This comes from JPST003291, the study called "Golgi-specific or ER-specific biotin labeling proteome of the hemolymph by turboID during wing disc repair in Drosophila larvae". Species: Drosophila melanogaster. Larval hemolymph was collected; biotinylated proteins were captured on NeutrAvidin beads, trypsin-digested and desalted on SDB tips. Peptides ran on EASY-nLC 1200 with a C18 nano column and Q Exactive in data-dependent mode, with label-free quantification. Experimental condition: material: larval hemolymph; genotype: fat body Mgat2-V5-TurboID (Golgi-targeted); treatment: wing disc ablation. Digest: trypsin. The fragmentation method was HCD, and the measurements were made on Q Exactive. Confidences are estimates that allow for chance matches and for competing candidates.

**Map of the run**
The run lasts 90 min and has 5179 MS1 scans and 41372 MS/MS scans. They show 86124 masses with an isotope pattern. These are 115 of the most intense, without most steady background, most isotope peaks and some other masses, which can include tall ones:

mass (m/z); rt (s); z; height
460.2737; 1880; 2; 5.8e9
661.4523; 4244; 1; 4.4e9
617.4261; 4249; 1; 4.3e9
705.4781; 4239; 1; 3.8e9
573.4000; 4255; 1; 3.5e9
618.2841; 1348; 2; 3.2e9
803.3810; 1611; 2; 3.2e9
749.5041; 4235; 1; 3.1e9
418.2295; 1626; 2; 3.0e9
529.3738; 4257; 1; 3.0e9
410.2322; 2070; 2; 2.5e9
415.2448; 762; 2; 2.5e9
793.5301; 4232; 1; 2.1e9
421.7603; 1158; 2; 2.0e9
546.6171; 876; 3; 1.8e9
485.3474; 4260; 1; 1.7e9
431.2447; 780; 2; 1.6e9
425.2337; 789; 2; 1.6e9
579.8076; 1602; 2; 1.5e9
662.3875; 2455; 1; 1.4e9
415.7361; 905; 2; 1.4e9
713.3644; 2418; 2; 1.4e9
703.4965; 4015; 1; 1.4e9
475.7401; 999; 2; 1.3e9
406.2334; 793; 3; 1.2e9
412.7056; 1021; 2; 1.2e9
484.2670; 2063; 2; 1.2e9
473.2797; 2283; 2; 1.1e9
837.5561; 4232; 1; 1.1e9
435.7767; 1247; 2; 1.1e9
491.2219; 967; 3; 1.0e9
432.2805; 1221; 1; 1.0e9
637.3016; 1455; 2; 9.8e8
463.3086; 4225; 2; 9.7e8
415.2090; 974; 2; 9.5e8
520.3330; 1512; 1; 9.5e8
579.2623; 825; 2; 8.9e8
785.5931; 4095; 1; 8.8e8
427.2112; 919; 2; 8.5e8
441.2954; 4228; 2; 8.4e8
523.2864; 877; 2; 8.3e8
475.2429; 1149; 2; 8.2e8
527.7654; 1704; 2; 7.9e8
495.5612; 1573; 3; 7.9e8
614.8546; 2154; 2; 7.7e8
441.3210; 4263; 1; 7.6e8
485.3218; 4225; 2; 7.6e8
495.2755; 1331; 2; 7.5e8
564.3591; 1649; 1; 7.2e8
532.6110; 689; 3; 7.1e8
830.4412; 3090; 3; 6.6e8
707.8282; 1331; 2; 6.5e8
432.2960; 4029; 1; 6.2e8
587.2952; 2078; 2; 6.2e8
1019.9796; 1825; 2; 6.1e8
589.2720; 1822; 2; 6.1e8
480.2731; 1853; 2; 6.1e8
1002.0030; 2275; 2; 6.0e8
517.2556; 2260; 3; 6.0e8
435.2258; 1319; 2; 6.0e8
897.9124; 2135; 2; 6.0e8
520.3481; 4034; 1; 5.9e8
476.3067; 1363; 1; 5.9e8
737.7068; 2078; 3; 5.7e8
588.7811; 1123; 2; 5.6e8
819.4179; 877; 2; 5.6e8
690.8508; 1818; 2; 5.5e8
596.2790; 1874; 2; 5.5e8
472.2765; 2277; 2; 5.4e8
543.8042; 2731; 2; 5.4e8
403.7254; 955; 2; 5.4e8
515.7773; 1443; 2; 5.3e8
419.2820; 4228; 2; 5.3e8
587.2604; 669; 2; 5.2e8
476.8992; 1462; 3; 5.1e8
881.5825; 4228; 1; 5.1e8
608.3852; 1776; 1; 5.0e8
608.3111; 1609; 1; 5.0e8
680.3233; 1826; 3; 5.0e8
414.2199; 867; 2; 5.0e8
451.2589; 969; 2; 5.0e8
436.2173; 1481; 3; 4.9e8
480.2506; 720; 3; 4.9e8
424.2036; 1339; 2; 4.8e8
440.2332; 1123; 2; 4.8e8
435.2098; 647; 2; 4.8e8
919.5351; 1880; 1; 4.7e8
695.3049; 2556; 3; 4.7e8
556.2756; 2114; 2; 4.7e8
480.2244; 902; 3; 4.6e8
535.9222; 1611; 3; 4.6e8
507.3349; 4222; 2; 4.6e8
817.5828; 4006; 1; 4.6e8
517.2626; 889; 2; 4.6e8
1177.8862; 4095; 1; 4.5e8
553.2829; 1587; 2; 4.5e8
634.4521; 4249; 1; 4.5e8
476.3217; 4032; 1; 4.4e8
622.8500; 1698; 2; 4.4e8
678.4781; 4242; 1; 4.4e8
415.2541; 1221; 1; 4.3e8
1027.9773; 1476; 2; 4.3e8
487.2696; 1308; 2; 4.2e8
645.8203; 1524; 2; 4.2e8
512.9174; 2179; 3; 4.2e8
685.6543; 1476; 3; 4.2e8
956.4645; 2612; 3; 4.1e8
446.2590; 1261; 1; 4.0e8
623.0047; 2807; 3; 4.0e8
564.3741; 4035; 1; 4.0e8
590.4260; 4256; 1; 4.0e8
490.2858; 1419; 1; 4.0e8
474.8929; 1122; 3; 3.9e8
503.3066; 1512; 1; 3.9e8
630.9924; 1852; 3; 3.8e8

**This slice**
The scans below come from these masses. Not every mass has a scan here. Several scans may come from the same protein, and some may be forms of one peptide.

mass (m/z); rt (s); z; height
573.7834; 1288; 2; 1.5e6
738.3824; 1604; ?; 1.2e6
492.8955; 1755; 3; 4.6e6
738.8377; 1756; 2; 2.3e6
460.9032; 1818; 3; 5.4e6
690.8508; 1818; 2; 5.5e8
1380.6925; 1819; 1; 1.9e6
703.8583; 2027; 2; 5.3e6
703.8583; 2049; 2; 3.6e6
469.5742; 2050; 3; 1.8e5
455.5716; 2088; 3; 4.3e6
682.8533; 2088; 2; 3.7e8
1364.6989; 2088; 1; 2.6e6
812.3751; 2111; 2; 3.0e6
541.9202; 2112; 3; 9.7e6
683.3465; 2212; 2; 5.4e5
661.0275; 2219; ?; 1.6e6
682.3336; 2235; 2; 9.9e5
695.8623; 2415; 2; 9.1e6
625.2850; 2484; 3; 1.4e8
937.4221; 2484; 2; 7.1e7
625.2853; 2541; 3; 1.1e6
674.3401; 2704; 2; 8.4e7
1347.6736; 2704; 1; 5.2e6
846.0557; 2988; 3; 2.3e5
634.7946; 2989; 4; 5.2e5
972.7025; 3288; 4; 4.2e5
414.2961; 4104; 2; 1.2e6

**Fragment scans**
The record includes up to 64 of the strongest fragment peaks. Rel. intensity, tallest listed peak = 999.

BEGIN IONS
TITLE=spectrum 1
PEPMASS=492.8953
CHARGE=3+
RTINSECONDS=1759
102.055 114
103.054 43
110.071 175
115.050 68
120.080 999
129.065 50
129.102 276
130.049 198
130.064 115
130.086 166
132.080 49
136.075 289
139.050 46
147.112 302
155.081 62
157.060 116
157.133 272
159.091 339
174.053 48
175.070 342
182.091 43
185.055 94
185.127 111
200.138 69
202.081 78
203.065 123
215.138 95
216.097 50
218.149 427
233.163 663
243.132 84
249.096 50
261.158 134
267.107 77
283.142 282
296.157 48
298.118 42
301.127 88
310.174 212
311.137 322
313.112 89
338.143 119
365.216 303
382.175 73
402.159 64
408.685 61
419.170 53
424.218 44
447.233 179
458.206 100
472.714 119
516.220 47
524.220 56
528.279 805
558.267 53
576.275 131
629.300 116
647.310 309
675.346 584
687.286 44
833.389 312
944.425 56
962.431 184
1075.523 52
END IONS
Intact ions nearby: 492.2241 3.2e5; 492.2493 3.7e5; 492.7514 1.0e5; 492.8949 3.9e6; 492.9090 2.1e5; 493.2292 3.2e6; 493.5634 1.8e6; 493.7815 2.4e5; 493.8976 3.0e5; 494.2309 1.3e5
Best match: DSQALEWAEHYK 0.99
Ions assigned:
y1+ 147.112
y2+ 310.174
y3+ 447.233
y4+ 576.275
y5+ 647.310
y6+ 833.389
y7+ 962.431
y8+ 1075.523
b2+ 203.065
b4+ 402.159
y1-H2O+ 129.102
y1-NH3+ 130.086
y4-H2O+ 558.267
y5-H2O+ 629.300
y6-NH3++ 408.685
y7-H2O+ 944.425
y7-H2O++ 472.714
b2-H2O+ 185.055
b3-H2O+ 313.112
a2+ 175.070
internal-AEH 338.143
internal-WAEH 524.220
E immonium 102.055
H immonium 110.071
Y immonium 136.075
W immonium 159.091

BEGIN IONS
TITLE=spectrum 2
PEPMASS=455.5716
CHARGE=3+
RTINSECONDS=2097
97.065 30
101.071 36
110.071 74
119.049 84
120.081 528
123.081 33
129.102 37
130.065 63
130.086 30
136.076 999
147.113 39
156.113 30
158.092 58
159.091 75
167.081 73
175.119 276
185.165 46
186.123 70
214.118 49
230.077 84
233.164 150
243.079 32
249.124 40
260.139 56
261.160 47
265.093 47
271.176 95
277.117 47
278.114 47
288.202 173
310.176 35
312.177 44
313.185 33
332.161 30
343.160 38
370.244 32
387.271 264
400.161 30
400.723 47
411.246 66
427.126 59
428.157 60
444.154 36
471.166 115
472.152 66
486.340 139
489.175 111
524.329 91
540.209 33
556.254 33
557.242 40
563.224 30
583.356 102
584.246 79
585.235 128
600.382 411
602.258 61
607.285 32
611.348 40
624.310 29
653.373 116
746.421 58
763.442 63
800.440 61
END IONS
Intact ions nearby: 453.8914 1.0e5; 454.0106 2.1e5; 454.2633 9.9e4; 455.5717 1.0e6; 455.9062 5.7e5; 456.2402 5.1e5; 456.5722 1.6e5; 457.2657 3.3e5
Best match: QMDNIYNVVIR 0.99
Ions assigned:
y1+ 175.119
y2+ 288.202
y3+ 387.271
y4+ 486.340
y5+ 600.382
y6+ 763.442
b4+ 489.175
b5+ 602.258
y1-NH3+ 158.092
y2-NH3+ 271.176
y3-NH3+ 370.244
y5-NH3+ 583.356
y6-NH3+ 746.421
b2-NH3+ 243.079
b4-H2O+ 471.166
b4-NH3+ 472.152
b5-H2O+ 584.246
b5-NH3+ 585.235
a1+ 101.071
internal-NV-CO 186.123
internal-NV 214.118
internal-DN 230.077
internal-YN 278.114
internal-NVV 313.185
internal-DNI 343.160
Y immonium 136.076

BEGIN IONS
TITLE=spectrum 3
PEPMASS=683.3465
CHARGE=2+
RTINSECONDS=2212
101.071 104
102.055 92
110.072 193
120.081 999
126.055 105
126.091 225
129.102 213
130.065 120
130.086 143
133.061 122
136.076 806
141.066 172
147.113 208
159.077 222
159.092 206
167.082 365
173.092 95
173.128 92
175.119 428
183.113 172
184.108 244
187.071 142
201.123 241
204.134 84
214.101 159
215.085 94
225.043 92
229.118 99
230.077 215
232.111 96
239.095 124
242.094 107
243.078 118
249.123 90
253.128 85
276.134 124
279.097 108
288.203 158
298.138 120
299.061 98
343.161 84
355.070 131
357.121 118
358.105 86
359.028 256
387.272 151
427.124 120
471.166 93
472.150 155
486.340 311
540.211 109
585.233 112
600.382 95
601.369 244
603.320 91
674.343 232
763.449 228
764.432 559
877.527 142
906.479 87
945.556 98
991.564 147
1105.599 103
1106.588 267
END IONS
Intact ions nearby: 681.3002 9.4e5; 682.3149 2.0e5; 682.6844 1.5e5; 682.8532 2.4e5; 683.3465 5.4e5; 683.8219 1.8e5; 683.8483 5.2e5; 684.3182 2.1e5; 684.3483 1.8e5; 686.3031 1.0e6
Against scan 2, this peptide measures about 0.99 Da heavier. Recurring here: that scan's y1+, y2+, y3+ and y4+. Shifted by that mass: scan 2's y5+ to 601.369, y6+ to 764.432.
Best match: QMDNIYN(deam)VVIR 0.98
Ions assigned:
y1+ 175.119
y2+ 288.203
y3+ 387.272
y4+ 486.340
y5+ 601.369
y6+ 764.432
y8+ 991.564
y9+ 1106.588
b2-H2O+ 242.094
b2-NH3+ 243.078
b3-H2O+ 357.121
b3-NH3+ 358.105
b4-H2O+ 471.166
b4-NH3+ 472.150
b5-NH3+ 585.233
a1+ 101.071
a2+ 232.111
precursor-H2O++ 674.343
internal-DNI 343.161
Y immonium 136.076

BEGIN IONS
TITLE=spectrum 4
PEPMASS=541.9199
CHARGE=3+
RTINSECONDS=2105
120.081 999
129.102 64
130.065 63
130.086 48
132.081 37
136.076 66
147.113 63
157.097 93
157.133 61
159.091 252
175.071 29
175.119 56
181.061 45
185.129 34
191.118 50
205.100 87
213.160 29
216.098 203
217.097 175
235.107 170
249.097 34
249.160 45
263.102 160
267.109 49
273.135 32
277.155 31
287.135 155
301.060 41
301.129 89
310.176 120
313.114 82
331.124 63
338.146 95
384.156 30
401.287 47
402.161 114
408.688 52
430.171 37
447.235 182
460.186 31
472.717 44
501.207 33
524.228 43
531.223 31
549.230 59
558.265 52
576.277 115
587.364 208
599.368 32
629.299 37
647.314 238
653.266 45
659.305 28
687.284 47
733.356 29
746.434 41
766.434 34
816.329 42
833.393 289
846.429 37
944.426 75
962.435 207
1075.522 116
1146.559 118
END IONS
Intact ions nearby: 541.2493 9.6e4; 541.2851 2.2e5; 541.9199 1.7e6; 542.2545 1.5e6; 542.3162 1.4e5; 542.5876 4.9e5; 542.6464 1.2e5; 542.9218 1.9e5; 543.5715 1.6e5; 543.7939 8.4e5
Relative to scan 1, this peptide measures about 147.07 Da heavier. Recurring here: scan 1's y1+, y2+, y3+, y4+, y5+, y6+, y7+ and y8+. Shifted by that mass: scan 1's b4+ to 549.230 (b5+ here).
Best match: FDSQALEWAEHYK 0.99
Ions assigned:
y1+ 147.113
y2+ 310.176
y3+ 447.235
y4+ 576.277
y5+ 647.314
y6+ 833.393
y7+ 962.435
y8+ 1075.522
y9+ 1146.559
b2+ 263.102
b5+ 549.230
y1-H2O+ 129.102
y1-NH3+ 130.086
y4-H2O+ 558.265
y5-H2O+ 629.299
y6-NH3++ 408.688
y7-H2O+ 944.426
y7-H2O++ 472.717
b4-H2O+ 460.186
b5-H2O+ 531.223
a2+ 235.107
internal-AL-CO 157.133
internal-AL 185.129
internal-SQ 216.098
internal-EH-H2O 249.097
internal-EH 267.109
internal-HY-CO 273.135
internal-SQA 287.135
internal-HY 301.129
internal-DSQ-H2O 313.114
internal-DSQ 331.124
internal-AEH 338.146
internal-DSQA 402.161
internal-EHY 430.171
internal-AEHY 501.207
internal-WAEH 524.228
F immonium 120.081
Y immonium 136.076
W immonium 159.091

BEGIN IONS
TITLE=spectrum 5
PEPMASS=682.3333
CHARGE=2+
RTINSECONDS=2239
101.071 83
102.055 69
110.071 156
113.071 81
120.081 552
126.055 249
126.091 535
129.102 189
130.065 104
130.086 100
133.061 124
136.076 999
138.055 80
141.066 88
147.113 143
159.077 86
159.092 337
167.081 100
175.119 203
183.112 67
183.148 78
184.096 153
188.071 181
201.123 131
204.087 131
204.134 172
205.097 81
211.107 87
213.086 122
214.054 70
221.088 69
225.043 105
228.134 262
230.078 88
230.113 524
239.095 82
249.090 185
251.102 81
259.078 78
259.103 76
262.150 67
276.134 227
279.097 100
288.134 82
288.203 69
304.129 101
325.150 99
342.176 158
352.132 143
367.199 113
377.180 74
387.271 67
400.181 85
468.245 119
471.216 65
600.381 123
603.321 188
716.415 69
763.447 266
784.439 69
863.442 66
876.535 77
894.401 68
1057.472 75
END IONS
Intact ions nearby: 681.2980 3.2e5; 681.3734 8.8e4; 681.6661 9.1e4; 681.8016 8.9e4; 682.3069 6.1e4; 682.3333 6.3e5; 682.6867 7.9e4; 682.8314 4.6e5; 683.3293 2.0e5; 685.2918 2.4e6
Compared with scan 2, this peptide measures about 1.04 Da lighter. The peaks in common include scan 2's y1+, y2+, y3+, y5+ and y6+.
Best match: (pyro)-QM(ox)DNIYNVVIR 0.90
Ions assigned:
y1+ 175.119
y2+ 288.203
y3+ 387.271
y5+ 600.381
y6+ 763.447
y7+ 876.535
b2+ 259.078
Q immonium 101.071
Y immonium 136.076

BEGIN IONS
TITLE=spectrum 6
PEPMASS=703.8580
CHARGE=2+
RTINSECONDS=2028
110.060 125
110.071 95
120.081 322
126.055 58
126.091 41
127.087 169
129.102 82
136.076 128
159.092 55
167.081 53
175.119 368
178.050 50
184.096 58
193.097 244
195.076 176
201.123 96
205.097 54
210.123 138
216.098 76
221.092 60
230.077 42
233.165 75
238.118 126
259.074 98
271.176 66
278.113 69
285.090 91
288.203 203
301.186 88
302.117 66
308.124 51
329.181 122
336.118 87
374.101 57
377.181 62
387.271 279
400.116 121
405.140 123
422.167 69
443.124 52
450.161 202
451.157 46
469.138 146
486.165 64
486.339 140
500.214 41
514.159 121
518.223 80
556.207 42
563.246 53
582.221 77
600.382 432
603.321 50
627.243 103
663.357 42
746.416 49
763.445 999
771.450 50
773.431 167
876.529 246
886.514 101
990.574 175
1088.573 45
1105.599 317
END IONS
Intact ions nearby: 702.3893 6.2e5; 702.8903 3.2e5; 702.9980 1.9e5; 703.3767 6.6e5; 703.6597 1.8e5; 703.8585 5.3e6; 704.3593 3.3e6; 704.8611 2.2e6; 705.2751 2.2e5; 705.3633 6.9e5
Compared with scan 2, this peptide measures about 42.01 Da heavier. Shared peaks include that scan's y1+, y2+, y3+, y4+, y5+ and y6+.
Best match: (+26)-QM(ox)DNIYNVVIR 0.85
Ions assigned:
y1+ 175.119
y2+ 288.203
y3+ 387.271
y4+ 486.339
y5+ 600.382
y6+ 763.445
y7+ 876.529
y8+ 990.574
y9+ 1105.599
b2+ 302.117
y2-NH3+ 271.176
y6-NH3+ 746.416
y9-NH3+ 1088.573
b2-CH4SO+ 238.118
b2-NH3+ 285.090
b3-NH3+ 400.116
b4-NH3+ 514.159
b5-NH3+ 627.243
a1+ 127.087
internal-DN 230.077
internal-YN 278.113
internal-YNV 377.181
Y immonium 136.076

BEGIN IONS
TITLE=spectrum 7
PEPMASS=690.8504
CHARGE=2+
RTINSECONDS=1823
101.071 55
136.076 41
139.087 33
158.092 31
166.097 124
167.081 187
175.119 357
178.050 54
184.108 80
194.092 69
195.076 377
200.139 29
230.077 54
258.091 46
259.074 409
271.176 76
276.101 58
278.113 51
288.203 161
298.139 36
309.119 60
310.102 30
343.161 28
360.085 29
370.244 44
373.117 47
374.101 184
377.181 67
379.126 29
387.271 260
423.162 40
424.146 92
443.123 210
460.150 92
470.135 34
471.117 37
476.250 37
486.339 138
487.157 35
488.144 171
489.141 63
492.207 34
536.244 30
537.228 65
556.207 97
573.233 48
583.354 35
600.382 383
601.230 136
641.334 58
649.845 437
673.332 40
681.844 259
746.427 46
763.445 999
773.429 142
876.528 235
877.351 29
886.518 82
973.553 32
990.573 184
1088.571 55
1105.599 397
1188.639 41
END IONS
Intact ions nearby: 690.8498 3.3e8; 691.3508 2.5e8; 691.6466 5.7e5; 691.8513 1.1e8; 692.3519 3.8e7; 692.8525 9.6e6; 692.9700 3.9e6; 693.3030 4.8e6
Against scan 2, this peptide measures about 15.99 Da heavier. Recurring here: scan 2's y1+, y2+, y3+, y4+, y5+ and y6+.
Best match: QM(ox)DNIYNVVIR 0.99
Ions assigned:
y1+ 175.119
y2+ 288.203
y3+ 387.271
y4+ 486.339
y5+ 600.382
y6+ 763.445
y7+ 876.528
y8+ 990.573
y9+ 1105.599
b2+ 276.101
y1-NH3+ 158.092
y2-NH3+ 271.176
y3-NH3+ 370.244
y5-NH3+ 583.354
y8-NH3+ 973.553
y9-NH3+ 1088.571
y10-CH4SO+ 1188.639
b2-H2O+ 258.091
b2-NH3+ 259.074
b3-H2O+ 373.117
b3-NH3+ 374.101
b4-H2O+ 487.157
b4-NH3+ 488.144
b5-NH3+ 601.230
b7-H2O+ 877.351
a1+ 101.071
precursor-H2O++ 681.844
internal-DN 230.077
internal-YN 278.113
internal-DNI 343.161
internal-YNV 377.181
internal-YNVV 476.250
Y immonium 136.076

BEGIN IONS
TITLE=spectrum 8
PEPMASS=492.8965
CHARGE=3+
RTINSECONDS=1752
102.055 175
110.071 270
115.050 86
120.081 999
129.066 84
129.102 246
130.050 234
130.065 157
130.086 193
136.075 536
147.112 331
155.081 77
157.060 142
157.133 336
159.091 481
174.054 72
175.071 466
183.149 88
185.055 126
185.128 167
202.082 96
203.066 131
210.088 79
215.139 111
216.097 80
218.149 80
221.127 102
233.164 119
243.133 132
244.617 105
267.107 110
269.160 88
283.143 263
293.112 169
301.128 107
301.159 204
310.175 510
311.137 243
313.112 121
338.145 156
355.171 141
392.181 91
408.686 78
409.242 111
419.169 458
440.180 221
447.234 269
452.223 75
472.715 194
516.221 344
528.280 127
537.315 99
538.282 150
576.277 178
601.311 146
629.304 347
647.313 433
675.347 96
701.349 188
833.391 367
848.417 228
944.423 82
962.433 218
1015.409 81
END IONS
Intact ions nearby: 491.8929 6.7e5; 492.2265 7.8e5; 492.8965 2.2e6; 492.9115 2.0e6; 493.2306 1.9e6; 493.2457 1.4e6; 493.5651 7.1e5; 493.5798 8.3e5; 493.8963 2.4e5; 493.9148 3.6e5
Same precursor as scan 1 and at about the same time. Shared peaks include that scan's b2+, y1+, y2+, y3+, y4+, y5+, y6+ and y7+.
Best match: DSQALEWAEHYK 0.99
Ions assigned:
y1+ 147.112
y2+ 310.175
y3+ 447.234
y4+ 576.277
y5+ 647.313
y6+ 833.391
y7+ 962.433
b2+ 203.066
y1-H2O+ 129.102
y1-NH3+ 130.086
y5-H2O+ 629.304
y6-NH3++ 408.686
y7-H2O+ 944.423
y7-H2O++ 472.715
b2-H2O+ 185.055
b3-H2O+ 313.112
a2+ 175.071
internal-AL-CO 157.133
internal-AL 185.128
internal-LE-CO 215.139
internal-SQ 216.097
internal-LE 243.133
internal-EH 267.107
internal-HY 301.128
internal-AEH 338.145
E immonium 102.055
H immonium 110.071
Y immonium 136.075
W immonium 159.091

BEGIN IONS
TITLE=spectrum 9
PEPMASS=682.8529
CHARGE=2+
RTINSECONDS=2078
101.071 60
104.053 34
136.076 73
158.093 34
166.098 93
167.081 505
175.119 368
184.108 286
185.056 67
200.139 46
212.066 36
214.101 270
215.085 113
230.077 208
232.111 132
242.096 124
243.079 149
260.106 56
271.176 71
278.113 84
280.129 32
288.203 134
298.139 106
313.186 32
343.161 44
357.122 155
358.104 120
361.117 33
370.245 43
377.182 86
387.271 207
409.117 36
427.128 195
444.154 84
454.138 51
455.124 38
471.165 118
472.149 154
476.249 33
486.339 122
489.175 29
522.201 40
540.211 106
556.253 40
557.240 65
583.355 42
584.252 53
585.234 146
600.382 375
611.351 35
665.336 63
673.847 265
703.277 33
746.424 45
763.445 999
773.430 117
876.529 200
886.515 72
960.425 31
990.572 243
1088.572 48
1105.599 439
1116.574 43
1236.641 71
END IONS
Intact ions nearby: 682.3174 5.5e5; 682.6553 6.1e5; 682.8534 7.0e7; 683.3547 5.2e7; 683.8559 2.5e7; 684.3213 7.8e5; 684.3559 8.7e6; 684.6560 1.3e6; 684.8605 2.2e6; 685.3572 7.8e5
The same neutral mass as scan 2, in a different charge state and at about the same time. Recurring here: scan 2's b4+, y1+, y2+, y3+, y4+, y5+ and y6+.
Best match: QMDNIYNVVIR 0.99
Ions assigned:
y1+ 175.119
y2+ 288.203
y3+ 387.271
y4+ 486.339
y5+ 600.382
y6+ 763.445
y7+ 876.529
y8+ 990.572
y9+ 1105.599
y10+ 1236.641
b2+ 260.106
b4+ 489.175
y1-NH3+ 158.093
y2-NH3+ 271.176
y3-NH3+ 370.245
y5-NH3+ 583.355
y6-NH3+ 746.424
y9-NH3+ 1088.572
b2-H2O+ 242.096
b2-NH3+ 243.079
b3-H2O+ 357.122
b3-NH3+ 358.104
b4-H2O+ 471.165
b4-NH3+ 472.149
b5-H2O+ 584.252
b5-NH3+ 585.234
b8-H2O+ 960.425
a1+ 101.071
a2+ 232.111
precursor-H2O++ 673.847
internal-DN 230.077
internal-YN 278.113
internal-NVV 313.186
internal-DNI 343.161
internal-MDN 361.117
internal-YNV 377.182
internal-YNVV 476.249
M immonium 104.053
Y immonium 136.076

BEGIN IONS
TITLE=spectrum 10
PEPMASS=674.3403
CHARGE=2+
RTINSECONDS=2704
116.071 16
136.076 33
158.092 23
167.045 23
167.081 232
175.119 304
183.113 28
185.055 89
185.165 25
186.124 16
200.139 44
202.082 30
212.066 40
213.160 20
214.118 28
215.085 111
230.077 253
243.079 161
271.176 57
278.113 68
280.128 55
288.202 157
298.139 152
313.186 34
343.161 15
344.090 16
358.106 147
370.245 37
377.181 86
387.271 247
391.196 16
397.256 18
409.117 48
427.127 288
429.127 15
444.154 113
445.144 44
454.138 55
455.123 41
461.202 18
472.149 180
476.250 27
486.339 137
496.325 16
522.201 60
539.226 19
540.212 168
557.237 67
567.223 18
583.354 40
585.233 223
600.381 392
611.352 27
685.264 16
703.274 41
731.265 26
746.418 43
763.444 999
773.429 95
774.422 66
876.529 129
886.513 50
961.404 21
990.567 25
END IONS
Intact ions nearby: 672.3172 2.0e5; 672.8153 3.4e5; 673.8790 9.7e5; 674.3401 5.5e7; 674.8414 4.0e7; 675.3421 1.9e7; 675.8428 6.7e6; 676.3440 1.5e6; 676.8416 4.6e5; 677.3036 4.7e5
Against scan 5, the neutral mass is about 15.99 Da lighter. Recurring here: scan 5's y1+, y2+, y3+, y5+, y6+ and y7+.
Best match: (pyro)-QMDNIYNVVIR 0.99
Ions assigned:
y1+ 175.119
y2+ 288.202
y3+ 387.271
y4+ 486.339
y5+ 600.381
y6+ 763.444
y7+ 876.529
y8+ 990.567
b2+ 243.079
b3+ 358.106
b4+ 472.149
b5+ 585.233
b8+ 961.404
y1-NH3+ 158.092
y2-NH3+ 271.176
y3-NH3+ 370.245
y5-NH3+ 583.354
y6-NH3+ 746.418
b4-H2O+ 454.138
b4-NH3+ 455.123
b5-H2O+ 567.223
b6-NH3+ 731.265
a2+ 215.085
a4+ 444.154
a5+ 557.237
internal-VI-CO 185.165
internal-NV-CO 186.124
internal-DN-CO 202.082
internal-VI 213.160
internal-NV 214.118
internal-DN 230.077
internal-YN 278.113
internal-NVV 313.186
internal-DNI 343.161
internal-YNV 377.181
internal-NIY 391.196
internal-YNVV 476.250
Y immonium 136.076

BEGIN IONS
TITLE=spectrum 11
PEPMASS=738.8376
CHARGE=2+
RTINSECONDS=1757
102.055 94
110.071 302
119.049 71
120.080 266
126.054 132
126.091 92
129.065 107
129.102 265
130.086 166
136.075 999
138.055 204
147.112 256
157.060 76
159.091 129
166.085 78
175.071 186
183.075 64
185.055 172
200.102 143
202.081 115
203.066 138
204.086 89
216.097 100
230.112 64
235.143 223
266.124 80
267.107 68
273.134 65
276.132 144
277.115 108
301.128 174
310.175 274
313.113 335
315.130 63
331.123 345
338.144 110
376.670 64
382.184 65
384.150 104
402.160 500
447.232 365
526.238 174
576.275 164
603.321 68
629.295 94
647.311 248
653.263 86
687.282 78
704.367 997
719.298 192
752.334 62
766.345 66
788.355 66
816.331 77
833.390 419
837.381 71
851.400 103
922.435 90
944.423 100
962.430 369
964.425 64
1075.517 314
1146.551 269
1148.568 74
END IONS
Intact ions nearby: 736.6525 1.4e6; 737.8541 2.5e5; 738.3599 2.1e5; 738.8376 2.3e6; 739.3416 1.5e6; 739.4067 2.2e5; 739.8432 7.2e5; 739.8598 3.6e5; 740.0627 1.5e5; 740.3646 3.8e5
Same neutral mass as scan 1, in a different charge state and at about the same time. Recurring here: that scan's y1+, y2+, y3+, y4+, y5+, y6+, y7+ and y8+.
Best match: DSQALEWAEHYK 0.90
Ions assigned:
y1+ 147.112
y2+ 310.175
y3+ 447.232
y4+ 576.275
y5+ 647.311
y6+ 833.390
y7+ 962.430
y8+ 1075.517
y9+ 1146.551
b2+ 203.066
b3+ 331.123
b4+ 402.160
y1-H2O+ 129.102
y1-NH3+ 130.086
y5-H2O+ 629.295
y7-H2O+ 944.423
b2-H2O+ 185.055
b3-H2O+ 313.113
b4-H2O+ 384.150
a2+ 175.071
internal-QA 200.102
internal-SQ 216.097
internal-EH 267.107
internal-HY-CO 273.134
internal-HY 301.128
internal-AEH 338.144
E immonium 102.055
H immonium 110.071
Y immonium 136.075
W immonium 159.091

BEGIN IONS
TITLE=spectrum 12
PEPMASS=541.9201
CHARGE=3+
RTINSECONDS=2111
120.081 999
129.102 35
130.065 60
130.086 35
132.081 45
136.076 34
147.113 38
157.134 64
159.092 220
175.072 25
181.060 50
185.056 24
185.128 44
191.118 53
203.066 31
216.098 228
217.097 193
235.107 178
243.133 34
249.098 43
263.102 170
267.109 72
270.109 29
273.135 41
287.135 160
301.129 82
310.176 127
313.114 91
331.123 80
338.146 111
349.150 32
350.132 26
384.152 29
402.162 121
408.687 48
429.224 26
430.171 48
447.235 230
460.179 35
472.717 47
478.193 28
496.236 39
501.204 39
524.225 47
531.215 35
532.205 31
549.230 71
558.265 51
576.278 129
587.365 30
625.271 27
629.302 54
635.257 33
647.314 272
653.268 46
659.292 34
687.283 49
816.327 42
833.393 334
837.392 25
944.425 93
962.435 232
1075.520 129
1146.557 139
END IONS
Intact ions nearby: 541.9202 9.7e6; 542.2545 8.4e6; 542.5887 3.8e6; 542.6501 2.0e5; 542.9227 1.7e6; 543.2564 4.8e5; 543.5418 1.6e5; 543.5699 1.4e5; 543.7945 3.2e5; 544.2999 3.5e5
The same precursor as scan 4 and at about the same time. Recurring here: that scan's y2+, y3+, y4+, y5+, y6+, y7+, y8+ and y9+.
Best match: FDSQALEWAEHYK 0.99
Ions assigned:
y1+ 147.113
y2+ 310.176
y3+ 447.235
y4+ 576.278
y5+ 647.314
y6+ 833.393
y7+ 962.435
y8+ 1075.520
y9+ 1146.557
b2+ 263.102
b3+ 350.132
b4+ 478.193
b5+ 549.230
y1-H2O+ 129.102
y1-NH3+ 130.086
y3-H2O+ 429.224
y4-H2O+ 558.265
y5-H2O+ 629.302
y6-NH3++ 408.687
y7-H2O+ 944.425
y7-H2O++ 472.717
b4-H2O+ 460.179
b5-H2O+ 531.215
b5-NH3+ 532.205
a2+ 235.107
internal-AL-CO 157.134
internal-DS-CO 175.072
internal-DS-H2O 185.056
internal-AL 185.128
internal-DS 203.066
internal-SQ 216.098
internal-LE 243.133
internal-EH-H2O 249.098
internal-EH 267.109
internal-HY-CO 273.135
internal-SQA 287.135
internal-HY 301.129
internal-DSQ-H2O 313.114
internal-DSQ 331.123
internal-AEH 338.146
internal-DSQA 402.162
internal-EHY 430.171
internal-WAEH 524.225
F immonium 120.081
Y immonium 136.076
W immonium 159.092

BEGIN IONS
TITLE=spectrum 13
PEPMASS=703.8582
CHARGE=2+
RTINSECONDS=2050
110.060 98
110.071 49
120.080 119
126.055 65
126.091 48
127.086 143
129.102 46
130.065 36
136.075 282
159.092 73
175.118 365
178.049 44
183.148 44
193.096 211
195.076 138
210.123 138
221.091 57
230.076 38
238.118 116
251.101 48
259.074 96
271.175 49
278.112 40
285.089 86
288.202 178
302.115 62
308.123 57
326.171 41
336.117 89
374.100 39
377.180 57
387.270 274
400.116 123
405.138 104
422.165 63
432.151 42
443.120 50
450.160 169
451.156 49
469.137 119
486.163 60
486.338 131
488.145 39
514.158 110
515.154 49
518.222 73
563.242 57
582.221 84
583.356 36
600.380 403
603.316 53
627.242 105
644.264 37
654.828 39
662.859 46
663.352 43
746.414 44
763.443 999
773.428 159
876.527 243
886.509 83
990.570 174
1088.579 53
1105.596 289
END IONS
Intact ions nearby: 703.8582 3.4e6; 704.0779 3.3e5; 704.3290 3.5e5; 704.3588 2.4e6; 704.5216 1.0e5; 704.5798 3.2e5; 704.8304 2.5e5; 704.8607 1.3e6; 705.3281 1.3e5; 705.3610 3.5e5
Same precursor as scan 6 and at about the same time. The peaks in common include scan 6's y2+, y3+, y4+, y5+, y6+, y7+, y8+ and y9+.
Best match: (+26)-QM(ox)DNIYNVVIR 0.85
Ions assigned:
y1+ 175.118
y2+ 288.202
y3+ 387.270
y4+ 486.338
y5+ 600.380
y6+ 763.443
y7+ 876.527
y8+ 990.570
y9+ 1105.596
b2+ 302.115
b5+ 644.264
y2-NH3+ 271.175
y5-NH3+ 583.356
y6-NH3+ 746.414
b2-CH4SO+ 238.118
b2-NH3+ 285.089
b3-NH3+ 400.116
b4-NH3+ 514.158
b5-NH3+ 627.242
a1+ 127.086
internal-DN 230.076
internal-YN 278.112
internal-YNV 377.180
Y immonium 136.075

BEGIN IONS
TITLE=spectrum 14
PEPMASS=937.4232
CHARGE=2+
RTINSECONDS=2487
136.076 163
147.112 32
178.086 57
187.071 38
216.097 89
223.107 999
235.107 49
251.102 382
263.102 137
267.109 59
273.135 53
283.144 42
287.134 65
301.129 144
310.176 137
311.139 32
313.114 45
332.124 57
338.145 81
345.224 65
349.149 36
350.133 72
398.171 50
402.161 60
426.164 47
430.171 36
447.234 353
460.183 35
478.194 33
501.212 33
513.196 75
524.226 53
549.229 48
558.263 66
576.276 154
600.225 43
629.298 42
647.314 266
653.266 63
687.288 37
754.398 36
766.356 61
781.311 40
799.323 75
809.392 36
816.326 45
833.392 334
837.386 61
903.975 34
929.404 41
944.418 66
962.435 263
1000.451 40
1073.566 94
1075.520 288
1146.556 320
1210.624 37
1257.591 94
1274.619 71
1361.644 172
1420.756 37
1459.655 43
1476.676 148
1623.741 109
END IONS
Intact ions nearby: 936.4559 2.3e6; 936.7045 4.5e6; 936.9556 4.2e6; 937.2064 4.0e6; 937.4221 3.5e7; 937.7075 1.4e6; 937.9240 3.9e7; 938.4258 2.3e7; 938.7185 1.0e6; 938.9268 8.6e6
Against scan 12, this peptide measures about 250.09 Da heavier. Recurring here: that scan's y2+, y3+, y4+, y5+, y6+, y7+, y8+ and y9+. Shifted by that mass: scan 12's b2+ to 513.196 (b4+ here), b3+ to 600.225 (b5+ here), b5+ to 799.323 (b7+ here).
Best match: SYFDSQALEWAEHYK 0.99
Ions assigned:
y1+ 147.112
y2+ 310.176
y3+ 447.234
y4+ 576.276
y5+ 647.314
y6+ 833.392
y7+ 962.435
y8+ 1075.520
y9+ 1146.556
y10+ 1274.619
y11+ 1361.644
y12+ 1476.676
y13+ 1623.741
b2+ 251.102
b3+ 398.171
b4+ 513.196
b5+ 600.225
b7+ 799.323
y4-H2O+ 558.263
y5-H2O+ 629.298
y7-H2O+ 944.418
y10-NH3+ 1257.591
y12-NH3+ 1459.655
b7-H2O+ 781.311
a2+ 223.107
internal-SQ 216.097
internal-FD-CO 235.107
internal-FD 263.102
internal-EH 267.109
internal-HY-CO 273.135
internal-YF-CO 283.144
internal-SQA 287.134
internal-HY 301.129
internal-YF 311.139
internal-FDS-H2O 332.124
internal-AEH 338.145
internal-FDS 350.133
internal-DSQA 402.161
internal-YFD 426.164
internal-EHY 430.171
internal-FDSQ 478.194
internal-AEHY 501.212
internal-WAEH 524.226
Y immonium 136.076

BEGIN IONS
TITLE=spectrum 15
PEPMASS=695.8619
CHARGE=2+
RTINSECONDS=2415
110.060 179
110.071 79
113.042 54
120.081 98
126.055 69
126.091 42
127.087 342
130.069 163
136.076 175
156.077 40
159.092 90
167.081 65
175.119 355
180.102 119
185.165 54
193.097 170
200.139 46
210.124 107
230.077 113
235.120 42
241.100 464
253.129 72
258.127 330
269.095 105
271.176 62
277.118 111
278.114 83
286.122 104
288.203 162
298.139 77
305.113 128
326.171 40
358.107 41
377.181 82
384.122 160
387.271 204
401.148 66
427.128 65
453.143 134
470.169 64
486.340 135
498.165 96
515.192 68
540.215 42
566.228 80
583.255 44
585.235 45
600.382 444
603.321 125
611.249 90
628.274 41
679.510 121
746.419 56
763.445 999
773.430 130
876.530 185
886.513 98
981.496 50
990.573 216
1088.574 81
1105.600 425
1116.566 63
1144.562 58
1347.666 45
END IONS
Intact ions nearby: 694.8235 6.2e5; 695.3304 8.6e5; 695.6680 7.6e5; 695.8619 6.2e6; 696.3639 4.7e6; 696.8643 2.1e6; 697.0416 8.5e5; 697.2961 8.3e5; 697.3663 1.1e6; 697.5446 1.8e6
Compared with scan 6, this peptide measures about 15.99 Da lighter. The peaks in common include that scan's y2+, y3+, y4+, y5+, y6+, y7+, y8+ and y9+. Moved by the same mass: that scan's b2+ to 286.122.
Best match: (+26)-QMDNIYNVVIR 0.70
Ions assigned:
y1+ 175.119
y2+ 288.203
y3+ 387.271
y4+ 486.340
y5+ 600.382
y6+ 763.445
y7+ 876.530
y8+ 990.573
y9+ 1105.600
b2+ 286.122
b3+ 401.148
b4+ 515.192
b5+ 628.274
y2-NH3+ 271.176
y6-NH3+ 746.419
y9-NH3+ 1088.574
b2-NH3+ 269.095
b3-NH3+ 384.122
b4-NH3+ 498.165
b5-NH3+ 611.249
a1+ 127.087
a2+ 258.127
internal-DN 230.077
internal-YN 278.114
internal-YNV 377.181
Y immonium 136.076

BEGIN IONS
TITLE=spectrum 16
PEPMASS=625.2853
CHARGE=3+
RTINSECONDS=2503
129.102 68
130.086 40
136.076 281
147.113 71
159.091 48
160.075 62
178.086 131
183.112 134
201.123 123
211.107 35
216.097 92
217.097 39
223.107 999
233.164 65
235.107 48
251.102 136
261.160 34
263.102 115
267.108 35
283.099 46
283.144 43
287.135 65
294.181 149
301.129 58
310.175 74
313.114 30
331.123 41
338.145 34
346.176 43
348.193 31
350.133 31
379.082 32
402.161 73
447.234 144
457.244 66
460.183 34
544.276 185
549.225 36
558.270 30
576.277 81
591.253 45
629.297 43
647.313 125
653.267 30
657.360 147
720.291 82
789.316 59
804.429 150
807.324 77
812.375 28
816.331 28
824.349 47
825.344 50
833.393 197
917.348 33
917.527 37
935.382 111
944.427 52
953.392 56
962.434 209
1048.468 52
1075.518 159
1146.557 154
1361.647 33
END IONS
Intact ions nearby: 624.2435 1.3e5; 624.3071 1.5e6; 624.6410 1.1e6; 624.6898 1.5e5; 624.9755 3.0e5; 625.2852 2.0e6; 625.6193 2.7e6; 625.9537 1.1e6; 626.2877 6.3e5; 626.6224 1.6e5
The same neutral mass as scan 14, at another charge and at about the same time. The peaks in common include scan 14's y3+, y4+, y5+, y6+, y7+, y8+, y9+ and y11+.
Best match: SYFDSQALEWAEHYK 0.99
Ions assigned:
y1+ 147.113
y2+ 310.175
y3+ 447.234
y4+ 576.277
y5+ 647.313
y6+ 833.393
y7+ 962.434
y8+ 1075.518
y9+ 1146.557
y11+ 1361.647
y13++ 812.375
b2+ 251.102
y1-H2O+ 129.102
y1-NH3+ 130.086
y4-H2O+ 558.270
y5-H2O+ 629.297
y7-H2O+ 944.427
a2+ 223.107
internal-SQ 216.097
internal-FD-CO 235.107
internal-FD 263.102
internal-EH 267.108
internal-SQA 287.135
internal-HY 301.129
internal-DSQ-H2O 313.114
internal-DSQ 331.123
internal-AEH 338.145
internal-FDS 350.133
internal-DSQA 402.161
Y immonium 136.076
W immonium 159.091

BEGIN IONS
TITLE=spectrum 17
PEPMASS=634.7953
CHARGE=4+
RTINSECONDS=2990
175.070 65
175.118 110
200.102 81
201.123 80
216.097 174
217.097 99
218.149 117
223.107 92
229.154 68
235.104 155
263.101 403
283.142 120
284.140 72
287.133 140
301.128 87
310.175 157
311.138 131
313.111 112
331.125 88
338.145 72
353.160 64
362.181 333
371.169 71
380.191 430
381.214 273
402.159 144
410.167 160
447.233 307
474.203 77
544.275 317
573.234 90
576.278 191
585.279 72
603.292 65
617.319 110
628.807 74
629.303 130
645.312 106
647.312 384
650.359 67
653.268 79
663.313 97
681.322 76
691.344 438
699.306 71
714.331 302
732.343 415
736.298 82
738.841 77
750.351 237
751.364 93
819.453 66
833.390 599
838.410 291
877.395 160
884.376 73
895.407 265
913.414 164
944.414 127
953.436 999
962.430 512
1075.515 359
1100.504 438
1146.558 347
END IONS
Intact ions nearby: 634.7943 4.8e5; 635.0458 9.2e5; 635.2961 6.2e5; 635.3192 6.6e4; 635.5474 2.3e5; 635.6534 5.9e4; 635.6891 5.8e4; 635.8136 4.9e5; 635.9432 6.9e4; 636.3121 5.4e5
Compared with scan 16, this peptide measures about 662.32 Da heavier. Shared peaks include that scan's y2+, y3+, y4+, y5+, y6+, y7+, y8+ and y9+. Moved by the same mass: that scan's b2+ to 913.414 (b7+ here).
Best match: EIHPWSYFDSQALEWAEHYK 0.99
Ions assigned:
y2+ 310.175
y3+ 447.233
y4+ 576.278
y5+ 647.312
y6+ 833.390
y7+ 962.430
y8+ 1075.515
y9+ 1146.558
y11++ 681.322
y12++ 738.841
b3+ 380.191
b5+ 663.313
b6+ 750.351
b7+ 913.414
y5-H2O+ 629.303
y7-H2O+ 944.414
y10-H2O++ 628.807
b3-H2O+ 362.181
b5-H2O+ 645.312
b6-H2O+ 732.343
b7-H2O+ 895.407
internal-QA 200.102
internal-SQ 216.097
internal-FD-CO 235.104
internal-FD 263.101
internal-YF-CO 283.142
internal-PW 284.140
internal-SQA 287.133
internal-HY 301.128
internal-YF 311.138
internal-DSQ-H2O 313.111
internal-DSQ 331.125
internal-AEH 338.145
internal-PWS-H2O 353.160
internal-PWS 371.169
internal-DSQA 402.159

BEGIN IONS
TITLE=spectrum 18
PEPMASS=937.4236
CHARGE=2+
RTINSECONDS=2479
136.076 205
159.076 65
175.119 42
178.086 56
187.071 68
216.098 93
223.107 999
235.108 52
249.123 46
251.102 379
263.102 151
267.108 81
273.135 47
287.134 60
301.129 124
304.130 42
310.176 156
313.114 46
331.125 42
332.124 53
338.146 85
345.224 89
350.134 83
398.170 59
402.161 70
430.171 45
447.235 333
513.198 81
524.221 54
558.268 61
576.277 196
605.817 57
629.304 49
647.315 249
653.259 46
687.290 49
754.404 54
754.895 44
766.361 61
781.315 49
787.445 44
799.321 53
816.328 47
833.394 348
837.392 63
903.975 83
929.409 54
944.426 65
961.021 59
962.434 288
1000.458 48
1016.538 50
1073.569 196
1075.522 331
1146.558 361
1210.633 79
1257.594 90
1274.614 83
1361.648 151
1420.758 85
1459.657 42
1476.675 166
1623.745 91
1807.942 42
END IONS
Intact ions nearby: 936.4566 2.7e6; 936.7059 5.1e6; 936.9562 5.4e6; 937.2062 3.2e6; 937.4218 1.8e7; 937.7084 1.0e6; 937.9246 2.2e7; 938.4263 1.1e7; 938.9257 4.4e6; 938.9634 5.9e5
The same precursor as scan 14 and at about the same time. Shared peaks include that scan's y6+, y7+, y8+, y9+, y10+, y11+, y12+ and y13+.
Best match: SYFDSQALEWAEHYK 0.99
Ions assigned:
y2+ 310.176
y3+ 447.235
y4+ 576.277
y5+ 647.315
y6+ 833.394
y7+ 962.434
y8+ 1075.522
y9+ 1146.558
y10+ 1274.614
y11+ 1361.648
y12+ 1476.675
y13+ 1623.745
b2+ 251.102
b3+ 398.170
b4+ 513.198
b7+ 799.321
y4-H2O+ 558.268
y5-H2O+ 629.304
y7-H2O+ 944.426
y10-NH3+ 1257.594
y12-NH3+ 1459.657
b7-H2O+ 781.315
a2+ 223.107
internal-SQ 216.098
internal-FD-CO 235.108
internal-FD 263.102
internal-EH 267.108
internal-HY-CO 273.135
internal-SQA 287.134
internal-HY 301.129
internal-DSQ-H2O 313.114
internal-DSQ 331.125
internal-FDS-H2O 332.124
internal-AEH 338.146
internal-FDS 350.134
internal-DSQA 402.161
internal-EHY 430.171
internal-WAEH 524.221
Y immonium 136.076

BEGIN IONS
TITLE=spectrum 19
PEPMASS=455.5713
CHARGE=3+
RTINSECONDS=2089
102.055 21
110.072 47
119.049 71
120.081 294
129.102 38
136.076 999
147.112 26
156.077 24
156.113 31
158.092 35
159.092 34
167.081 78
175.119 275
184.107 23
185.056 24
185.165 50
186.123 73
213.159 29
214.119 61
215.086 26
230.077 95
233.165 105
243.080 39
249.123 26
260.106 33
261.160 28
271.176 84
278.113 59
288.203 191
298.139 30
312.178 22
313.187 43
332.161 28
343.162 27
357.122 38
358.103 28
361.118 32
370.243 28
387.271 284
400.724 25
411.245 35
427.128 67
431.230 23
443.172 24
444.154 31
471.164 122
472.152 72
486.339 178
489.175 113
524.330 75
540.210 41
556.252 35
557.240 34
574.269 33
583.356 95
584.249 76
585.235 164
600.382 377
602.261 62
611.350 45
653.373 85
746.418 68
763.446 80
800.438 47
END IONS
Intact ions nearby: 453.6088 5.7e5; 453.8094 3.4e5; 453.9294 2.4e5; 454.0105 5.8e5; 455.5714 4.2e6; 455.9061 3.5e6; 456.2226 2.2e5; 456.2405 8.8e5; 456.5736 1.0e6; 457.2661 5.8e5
Same neutral mass as scan 9, at another charge and at about the same time. The peaks in common include scan 9's b2+, b4+, y1+, y2+, y3+, y4+, y5+ and y6+.
Best match: QMDNIYNVVIR 0.99
Ions assigned:
y1+ 175.119
y2+ 288.203
y3+ 387.271
y4+ 486.339
y5+ 600.382
y6+ 763.446
b2+ 260.106
b4+ 489.175
b5+ 602.261
y1-NH3+ 158.092
y2-NH3+ 271.176
y3-NH3+ 370.243
y5-NH3+ 583.356
y6-NH3+ 746.418
b2-NH3+ 243.080
b3-H2O+ 357.122
b3-NH3+ 358.103
b4-H2O+ 471.164
b4-NH3+ 472.152
b5-H2O+ 584.249
b5-NH3+ 585.235
a5+ 574.269
internal-VI-CO 185.165
internal-NV-CO 186.123
internal-VI 213.159
internal-NV 214.119
internal-DN 230.077
internal-YN 278.113
internal-NVV 313.187
internal-DNI 343.162
internal-MDN 361.118
Y immonium 136.076

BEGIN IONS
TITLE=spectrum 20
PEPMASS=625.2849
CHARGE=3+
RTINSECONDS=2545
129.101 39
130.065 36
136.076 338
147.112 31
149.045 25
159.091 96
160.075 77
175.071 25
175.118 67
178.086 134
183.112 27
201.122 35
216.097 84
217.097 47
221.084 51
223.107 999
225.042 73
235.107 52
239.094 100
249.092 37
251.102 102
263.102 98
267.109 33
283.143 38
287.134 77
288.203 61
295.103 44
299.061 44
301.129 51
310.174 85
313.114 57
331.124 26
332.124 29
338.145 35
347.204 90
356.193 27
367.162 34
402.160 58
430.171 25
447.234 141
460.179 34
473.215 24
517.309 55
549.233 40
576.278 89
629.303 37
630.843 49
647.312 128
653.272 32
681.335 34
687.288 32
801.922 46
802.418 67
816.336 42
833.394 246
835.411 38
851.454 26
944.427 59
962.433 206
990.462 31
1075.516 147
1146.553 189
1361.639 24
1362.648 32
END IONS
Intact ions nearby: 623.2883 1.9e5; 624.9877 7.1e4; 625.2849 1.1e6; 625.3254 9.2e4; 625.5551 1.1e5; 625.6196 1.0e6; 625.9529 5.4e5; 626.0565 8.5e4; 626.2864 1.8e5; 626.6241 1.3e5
Same neutral mass as scan 18, in a different charge state. Shared peaks include scan 18's y3+, y4+, y5+, y6+, y7+, y8+, y9+ and y11+.
Best match: SYFDSQALEWAEHYK 0.99
Ions assigned:
y1+ 147.112
y2+ 310.174
y3+ 447.234
y4+ 576.278
y5+ 647.312
y6+ 833.394
y7+ 962.433
y8+ 1075.516
y9+ 1146.553
y11+ 1361.639
y11++ 681.335
b2+ 251.102
y1-H2O+ 129.101
y5-H2O+ 629.303
y7-H2O+ 944.427
a2+ 223.107
internal-SQ 216.097
internal-FD-CO 235.107
internal-FD 263.102
internal-EH 267.109
internal-SQA 287.134
internal-HY 301.129
internal-DSQ-H2O 313.114
internal-DSQ 331.124
internal-AEH 338.145
internal-DSQA 402.160
internal-EHY 430.171
Y immonium 136.076
W immonium 159.091
y11+ M+1 1362.648

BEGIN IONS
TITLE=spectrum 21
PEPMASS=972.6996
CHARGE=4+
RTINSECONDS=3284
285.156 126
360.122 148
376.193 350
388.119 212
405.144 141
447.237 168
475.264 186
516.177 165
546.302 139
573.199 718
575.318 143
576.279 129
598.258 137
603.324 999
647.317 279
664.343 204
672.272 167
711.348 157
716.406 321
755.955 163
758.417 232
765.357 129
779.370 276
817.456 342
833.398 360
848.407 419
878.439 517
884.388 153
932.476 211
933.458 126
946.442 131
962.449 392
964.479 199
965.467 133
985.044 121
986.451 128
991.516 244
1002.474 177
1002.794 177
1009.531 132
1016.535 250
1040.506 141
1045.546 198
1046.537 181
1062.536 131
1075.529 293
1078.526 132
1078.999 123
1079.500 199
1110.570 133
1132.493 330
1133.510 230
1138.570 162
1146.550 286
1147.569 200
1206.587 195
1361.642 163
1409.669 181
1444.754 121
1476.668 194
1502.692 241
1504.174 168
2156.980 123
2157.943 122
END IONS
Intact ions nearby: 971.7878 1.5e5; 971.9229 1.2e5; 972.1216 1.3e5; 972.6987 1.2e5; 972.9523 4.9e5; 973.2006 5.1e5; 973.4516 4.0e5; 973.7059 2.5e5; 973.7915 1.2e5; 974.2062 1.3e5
Against scan 17, this peptide measures about 1351.62 Da heavier. The peaks in common include scan 17's y3+, y4+, y5+, y6+, y7+, y8+ and y9+.
Best match: (+26)-DDMQGVVLPAHYEIHPWSYFDSQALEWAEHYK 0.85
Ions assigned:
y3+ 447.237
y4+ 576.279
y5+ 647.317
y6+ 833.398
y7+ 962.449
y8+ 1075.529
y9+ 1146.550
y11+ 1361.642
y12+ 1476.668
y17+ 2156.980
y17++ 1078.999
y18+++ 765.357
y24++ 1502.692
b3+ 388.119
b4+ 516.177
b5+ 573.199
b6+ 672.272
a3+ 360.122
internal-QGV 285.156
internal-PAHYEI 711.348
y17++ M+1 1079.500

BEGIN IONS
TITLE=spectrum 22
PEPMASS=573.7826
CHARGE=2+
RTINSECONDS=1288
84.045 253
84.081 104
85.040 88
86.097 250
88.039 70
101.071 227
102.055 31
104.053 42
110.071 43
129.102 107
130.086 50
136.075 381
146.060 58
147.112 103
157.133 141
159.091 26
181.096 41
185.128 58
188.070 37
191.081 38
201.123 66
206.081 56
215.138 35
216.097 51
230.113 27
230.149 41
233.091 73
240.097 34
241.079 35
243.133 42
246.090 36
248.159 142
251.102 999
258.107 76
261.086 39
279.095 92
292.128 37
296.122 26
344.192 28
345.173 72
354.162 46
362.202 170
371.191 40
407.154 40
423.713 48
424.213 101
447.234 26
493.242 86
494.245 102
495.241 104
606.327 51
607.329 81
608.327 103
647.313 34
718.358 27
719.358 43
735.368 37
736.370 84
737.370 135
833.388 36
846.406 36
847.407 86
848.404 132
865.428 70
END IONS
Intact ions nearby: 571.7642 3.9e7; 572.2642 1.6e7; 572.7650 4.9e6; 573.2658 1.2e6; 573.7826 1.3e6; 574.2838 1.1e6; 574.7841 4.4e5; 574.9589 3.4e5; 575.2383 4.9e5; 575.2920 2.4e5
Relative to scan 11, the neutral mass is about 330.11 Da lighter. Recurring here: that scan's y1+, y3+, y5+ and y6+.
Best match: ALEWAEHYK 0.65
Ions assigned:
y1+ 147.112
y3+ 447.234
y5+ 647.313
y6+ 833.388
b2+ 185.128
y1-H2O+ 129.102
y1-NH3+ 130.086
a2+ 157.133
E-H2O immonium 84.045
K-NH3 immonium 84.081
L/I immonium 86.097
E immonium 102.055
H immonium 110.071
Y immonium 136.075
W immonium 159.091

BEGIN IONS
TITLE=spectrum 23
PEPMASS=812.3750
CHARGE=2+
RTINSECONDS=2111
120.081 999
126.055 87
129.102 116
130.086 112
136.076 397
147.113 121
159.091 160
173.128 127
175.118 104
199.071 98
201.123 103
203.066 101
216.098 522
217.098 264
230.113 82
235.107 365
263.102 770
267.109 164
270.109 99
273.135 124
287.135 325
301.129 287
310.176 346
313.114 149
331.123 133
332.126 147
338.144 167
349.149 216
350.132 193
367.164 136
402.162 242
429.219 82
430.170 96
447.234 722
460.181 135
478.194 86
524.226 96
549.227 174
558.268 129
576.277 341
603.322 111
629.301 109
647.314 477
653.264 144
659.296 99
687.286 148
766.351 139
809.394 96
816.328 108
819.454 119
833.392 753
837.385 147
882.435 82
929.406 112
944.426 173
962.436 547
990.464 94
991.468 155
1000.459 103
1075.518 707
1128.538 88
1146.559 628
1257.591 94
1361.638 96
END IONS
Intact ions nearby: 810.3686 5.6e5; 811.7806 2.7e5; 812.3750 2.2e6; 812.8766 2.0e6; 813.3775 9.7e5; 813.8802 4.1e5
The same neutral mass as scan 4, in a different charge state and at about the same time. The peaks in common include that scan's y2+, y3+, y4+, y5+, y6+, y7+, y8+ and y9+.
Best match: FDSQALEWAEHYK 0.99
Ions assigned:
y1+ 147.113
y2+ 310.176
y3+ 447.234
y4+ 576.277
y5+ 647.314
y6+ 833.392
y7+ 962.436
y8+ 1075.518
y9+ 1146.559
y11+ 1361.638
b2+ 263.102
b3+ 350.132
b4+ 478.194
b5+ 549.227
y1-H2O+ 129.102
y1-NH3+ 130.086
y4-H2O+ 558.268
y5-H2O+ 629.301
y7-H2O+ 944.426
y9-H2O+ 1128.538
y10-NH3+ 1257.591
b3-H2O+ 332.126
b4-H2O+ 460.181
a2+ 235.107
internal-DS 203.066
internal-SQ 216.098
internal-EH 267.109
internal-HY-CO 273.135
internal-SQA 287.135
internal-HY 301.129
internal-DSQ-H2O 313.114
internal-DSQ 331.123
internal-AEH 338.144
internal-DSQA 402.162
internal-EHY 430.170
internal-WAEH 524.226
F immonium 120.081
Y immonium 136.076
W immonium 159.091

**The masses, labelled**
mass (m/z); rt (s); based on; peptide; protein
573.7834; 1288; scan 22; ALEWAEHYK (uncertain); Lsp2, if the peptide is right
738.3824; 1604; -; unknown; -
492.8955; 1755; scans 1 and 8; DSQALEWAEHYK; Lsp2
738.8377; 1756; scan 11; DSQALEWAEHYK; Lsp2
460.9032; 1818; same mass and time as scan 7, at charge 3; QM(ox)DNIYNVVIR; Lsp2
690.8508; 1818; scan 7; QM(ox)DNIYNVVIR; Lsp2
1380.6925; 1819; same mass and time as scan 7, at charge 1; QM(ox)DNIYNVVIR; Lsp2
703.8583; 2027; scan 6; (+26)-QM(ox)DNIYNVVIR; Lsp2
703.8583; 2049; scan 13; (+26)-QM(ox)DNIYNVVIR; Lsp2
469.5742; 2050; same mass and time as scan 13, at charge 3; (+26)-QM(ox)DNIYNVVIR; Lsp2
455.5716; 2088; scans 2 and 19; QMDNIYNVVIR; Lsp2
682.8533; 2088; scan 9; QMDNIYNVVIR; Lsp2
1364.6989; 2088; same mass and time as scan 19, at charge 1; QMDNIYNVVIR; Lsp2
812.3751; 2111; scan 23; FDSQALEWAEHYK; Lsp2
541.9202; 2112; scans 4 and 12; FDSQALEWAEHYK; Lsp2
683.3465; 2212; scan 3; QMDNIYN(deam)VVIR; Lsp2
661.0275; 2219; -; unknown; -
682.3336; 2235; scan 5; (pyro)-QM(ox)DNIYNVVIR; Lsp2
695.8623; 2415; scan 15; (+26)-QMDNIYNVVIR (uncertain); Lsp2, if the peptide is right
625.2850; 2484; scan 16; SYFDSQALEWAEHYK; Lsp2
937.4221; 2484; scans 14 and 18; SYFDSQALEWAEHYK; Lsp2
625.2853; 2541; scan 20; SYFDSQALEWAEHYK; Lsp2
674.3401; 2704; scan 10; (pyro)-QMDNIYNVVIR; Lsp2
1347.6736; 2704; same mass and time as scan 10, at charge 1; (pyro)-QMDNIYNVVIR; Lsp2
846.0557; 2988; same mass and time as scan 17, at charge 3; EIHPWSYFDSQALEWAEHYK; Lsp2
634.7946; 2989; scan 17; EIHPWSYFDSQALEWAEHYK; Lsp2
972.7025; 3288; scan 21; (+26)-DDMQGVVLPAHYEIHPWSYFDSQALEWAEHYK; Lsp2
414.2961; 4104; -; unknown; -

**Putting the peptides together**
- Scans 1, 2, 3, 4, 5, 6, 7, 8, 9, 10, 11, 12, 13, 14, 16, 17, 18, 19, 20, 21 and 23: 6 peptides of Larval serum protein 2 (Lsp2, Q24388). These scans cover residues 152-183 and 192-202 of its 701 residues. Scans 15 and 22 may belong here too.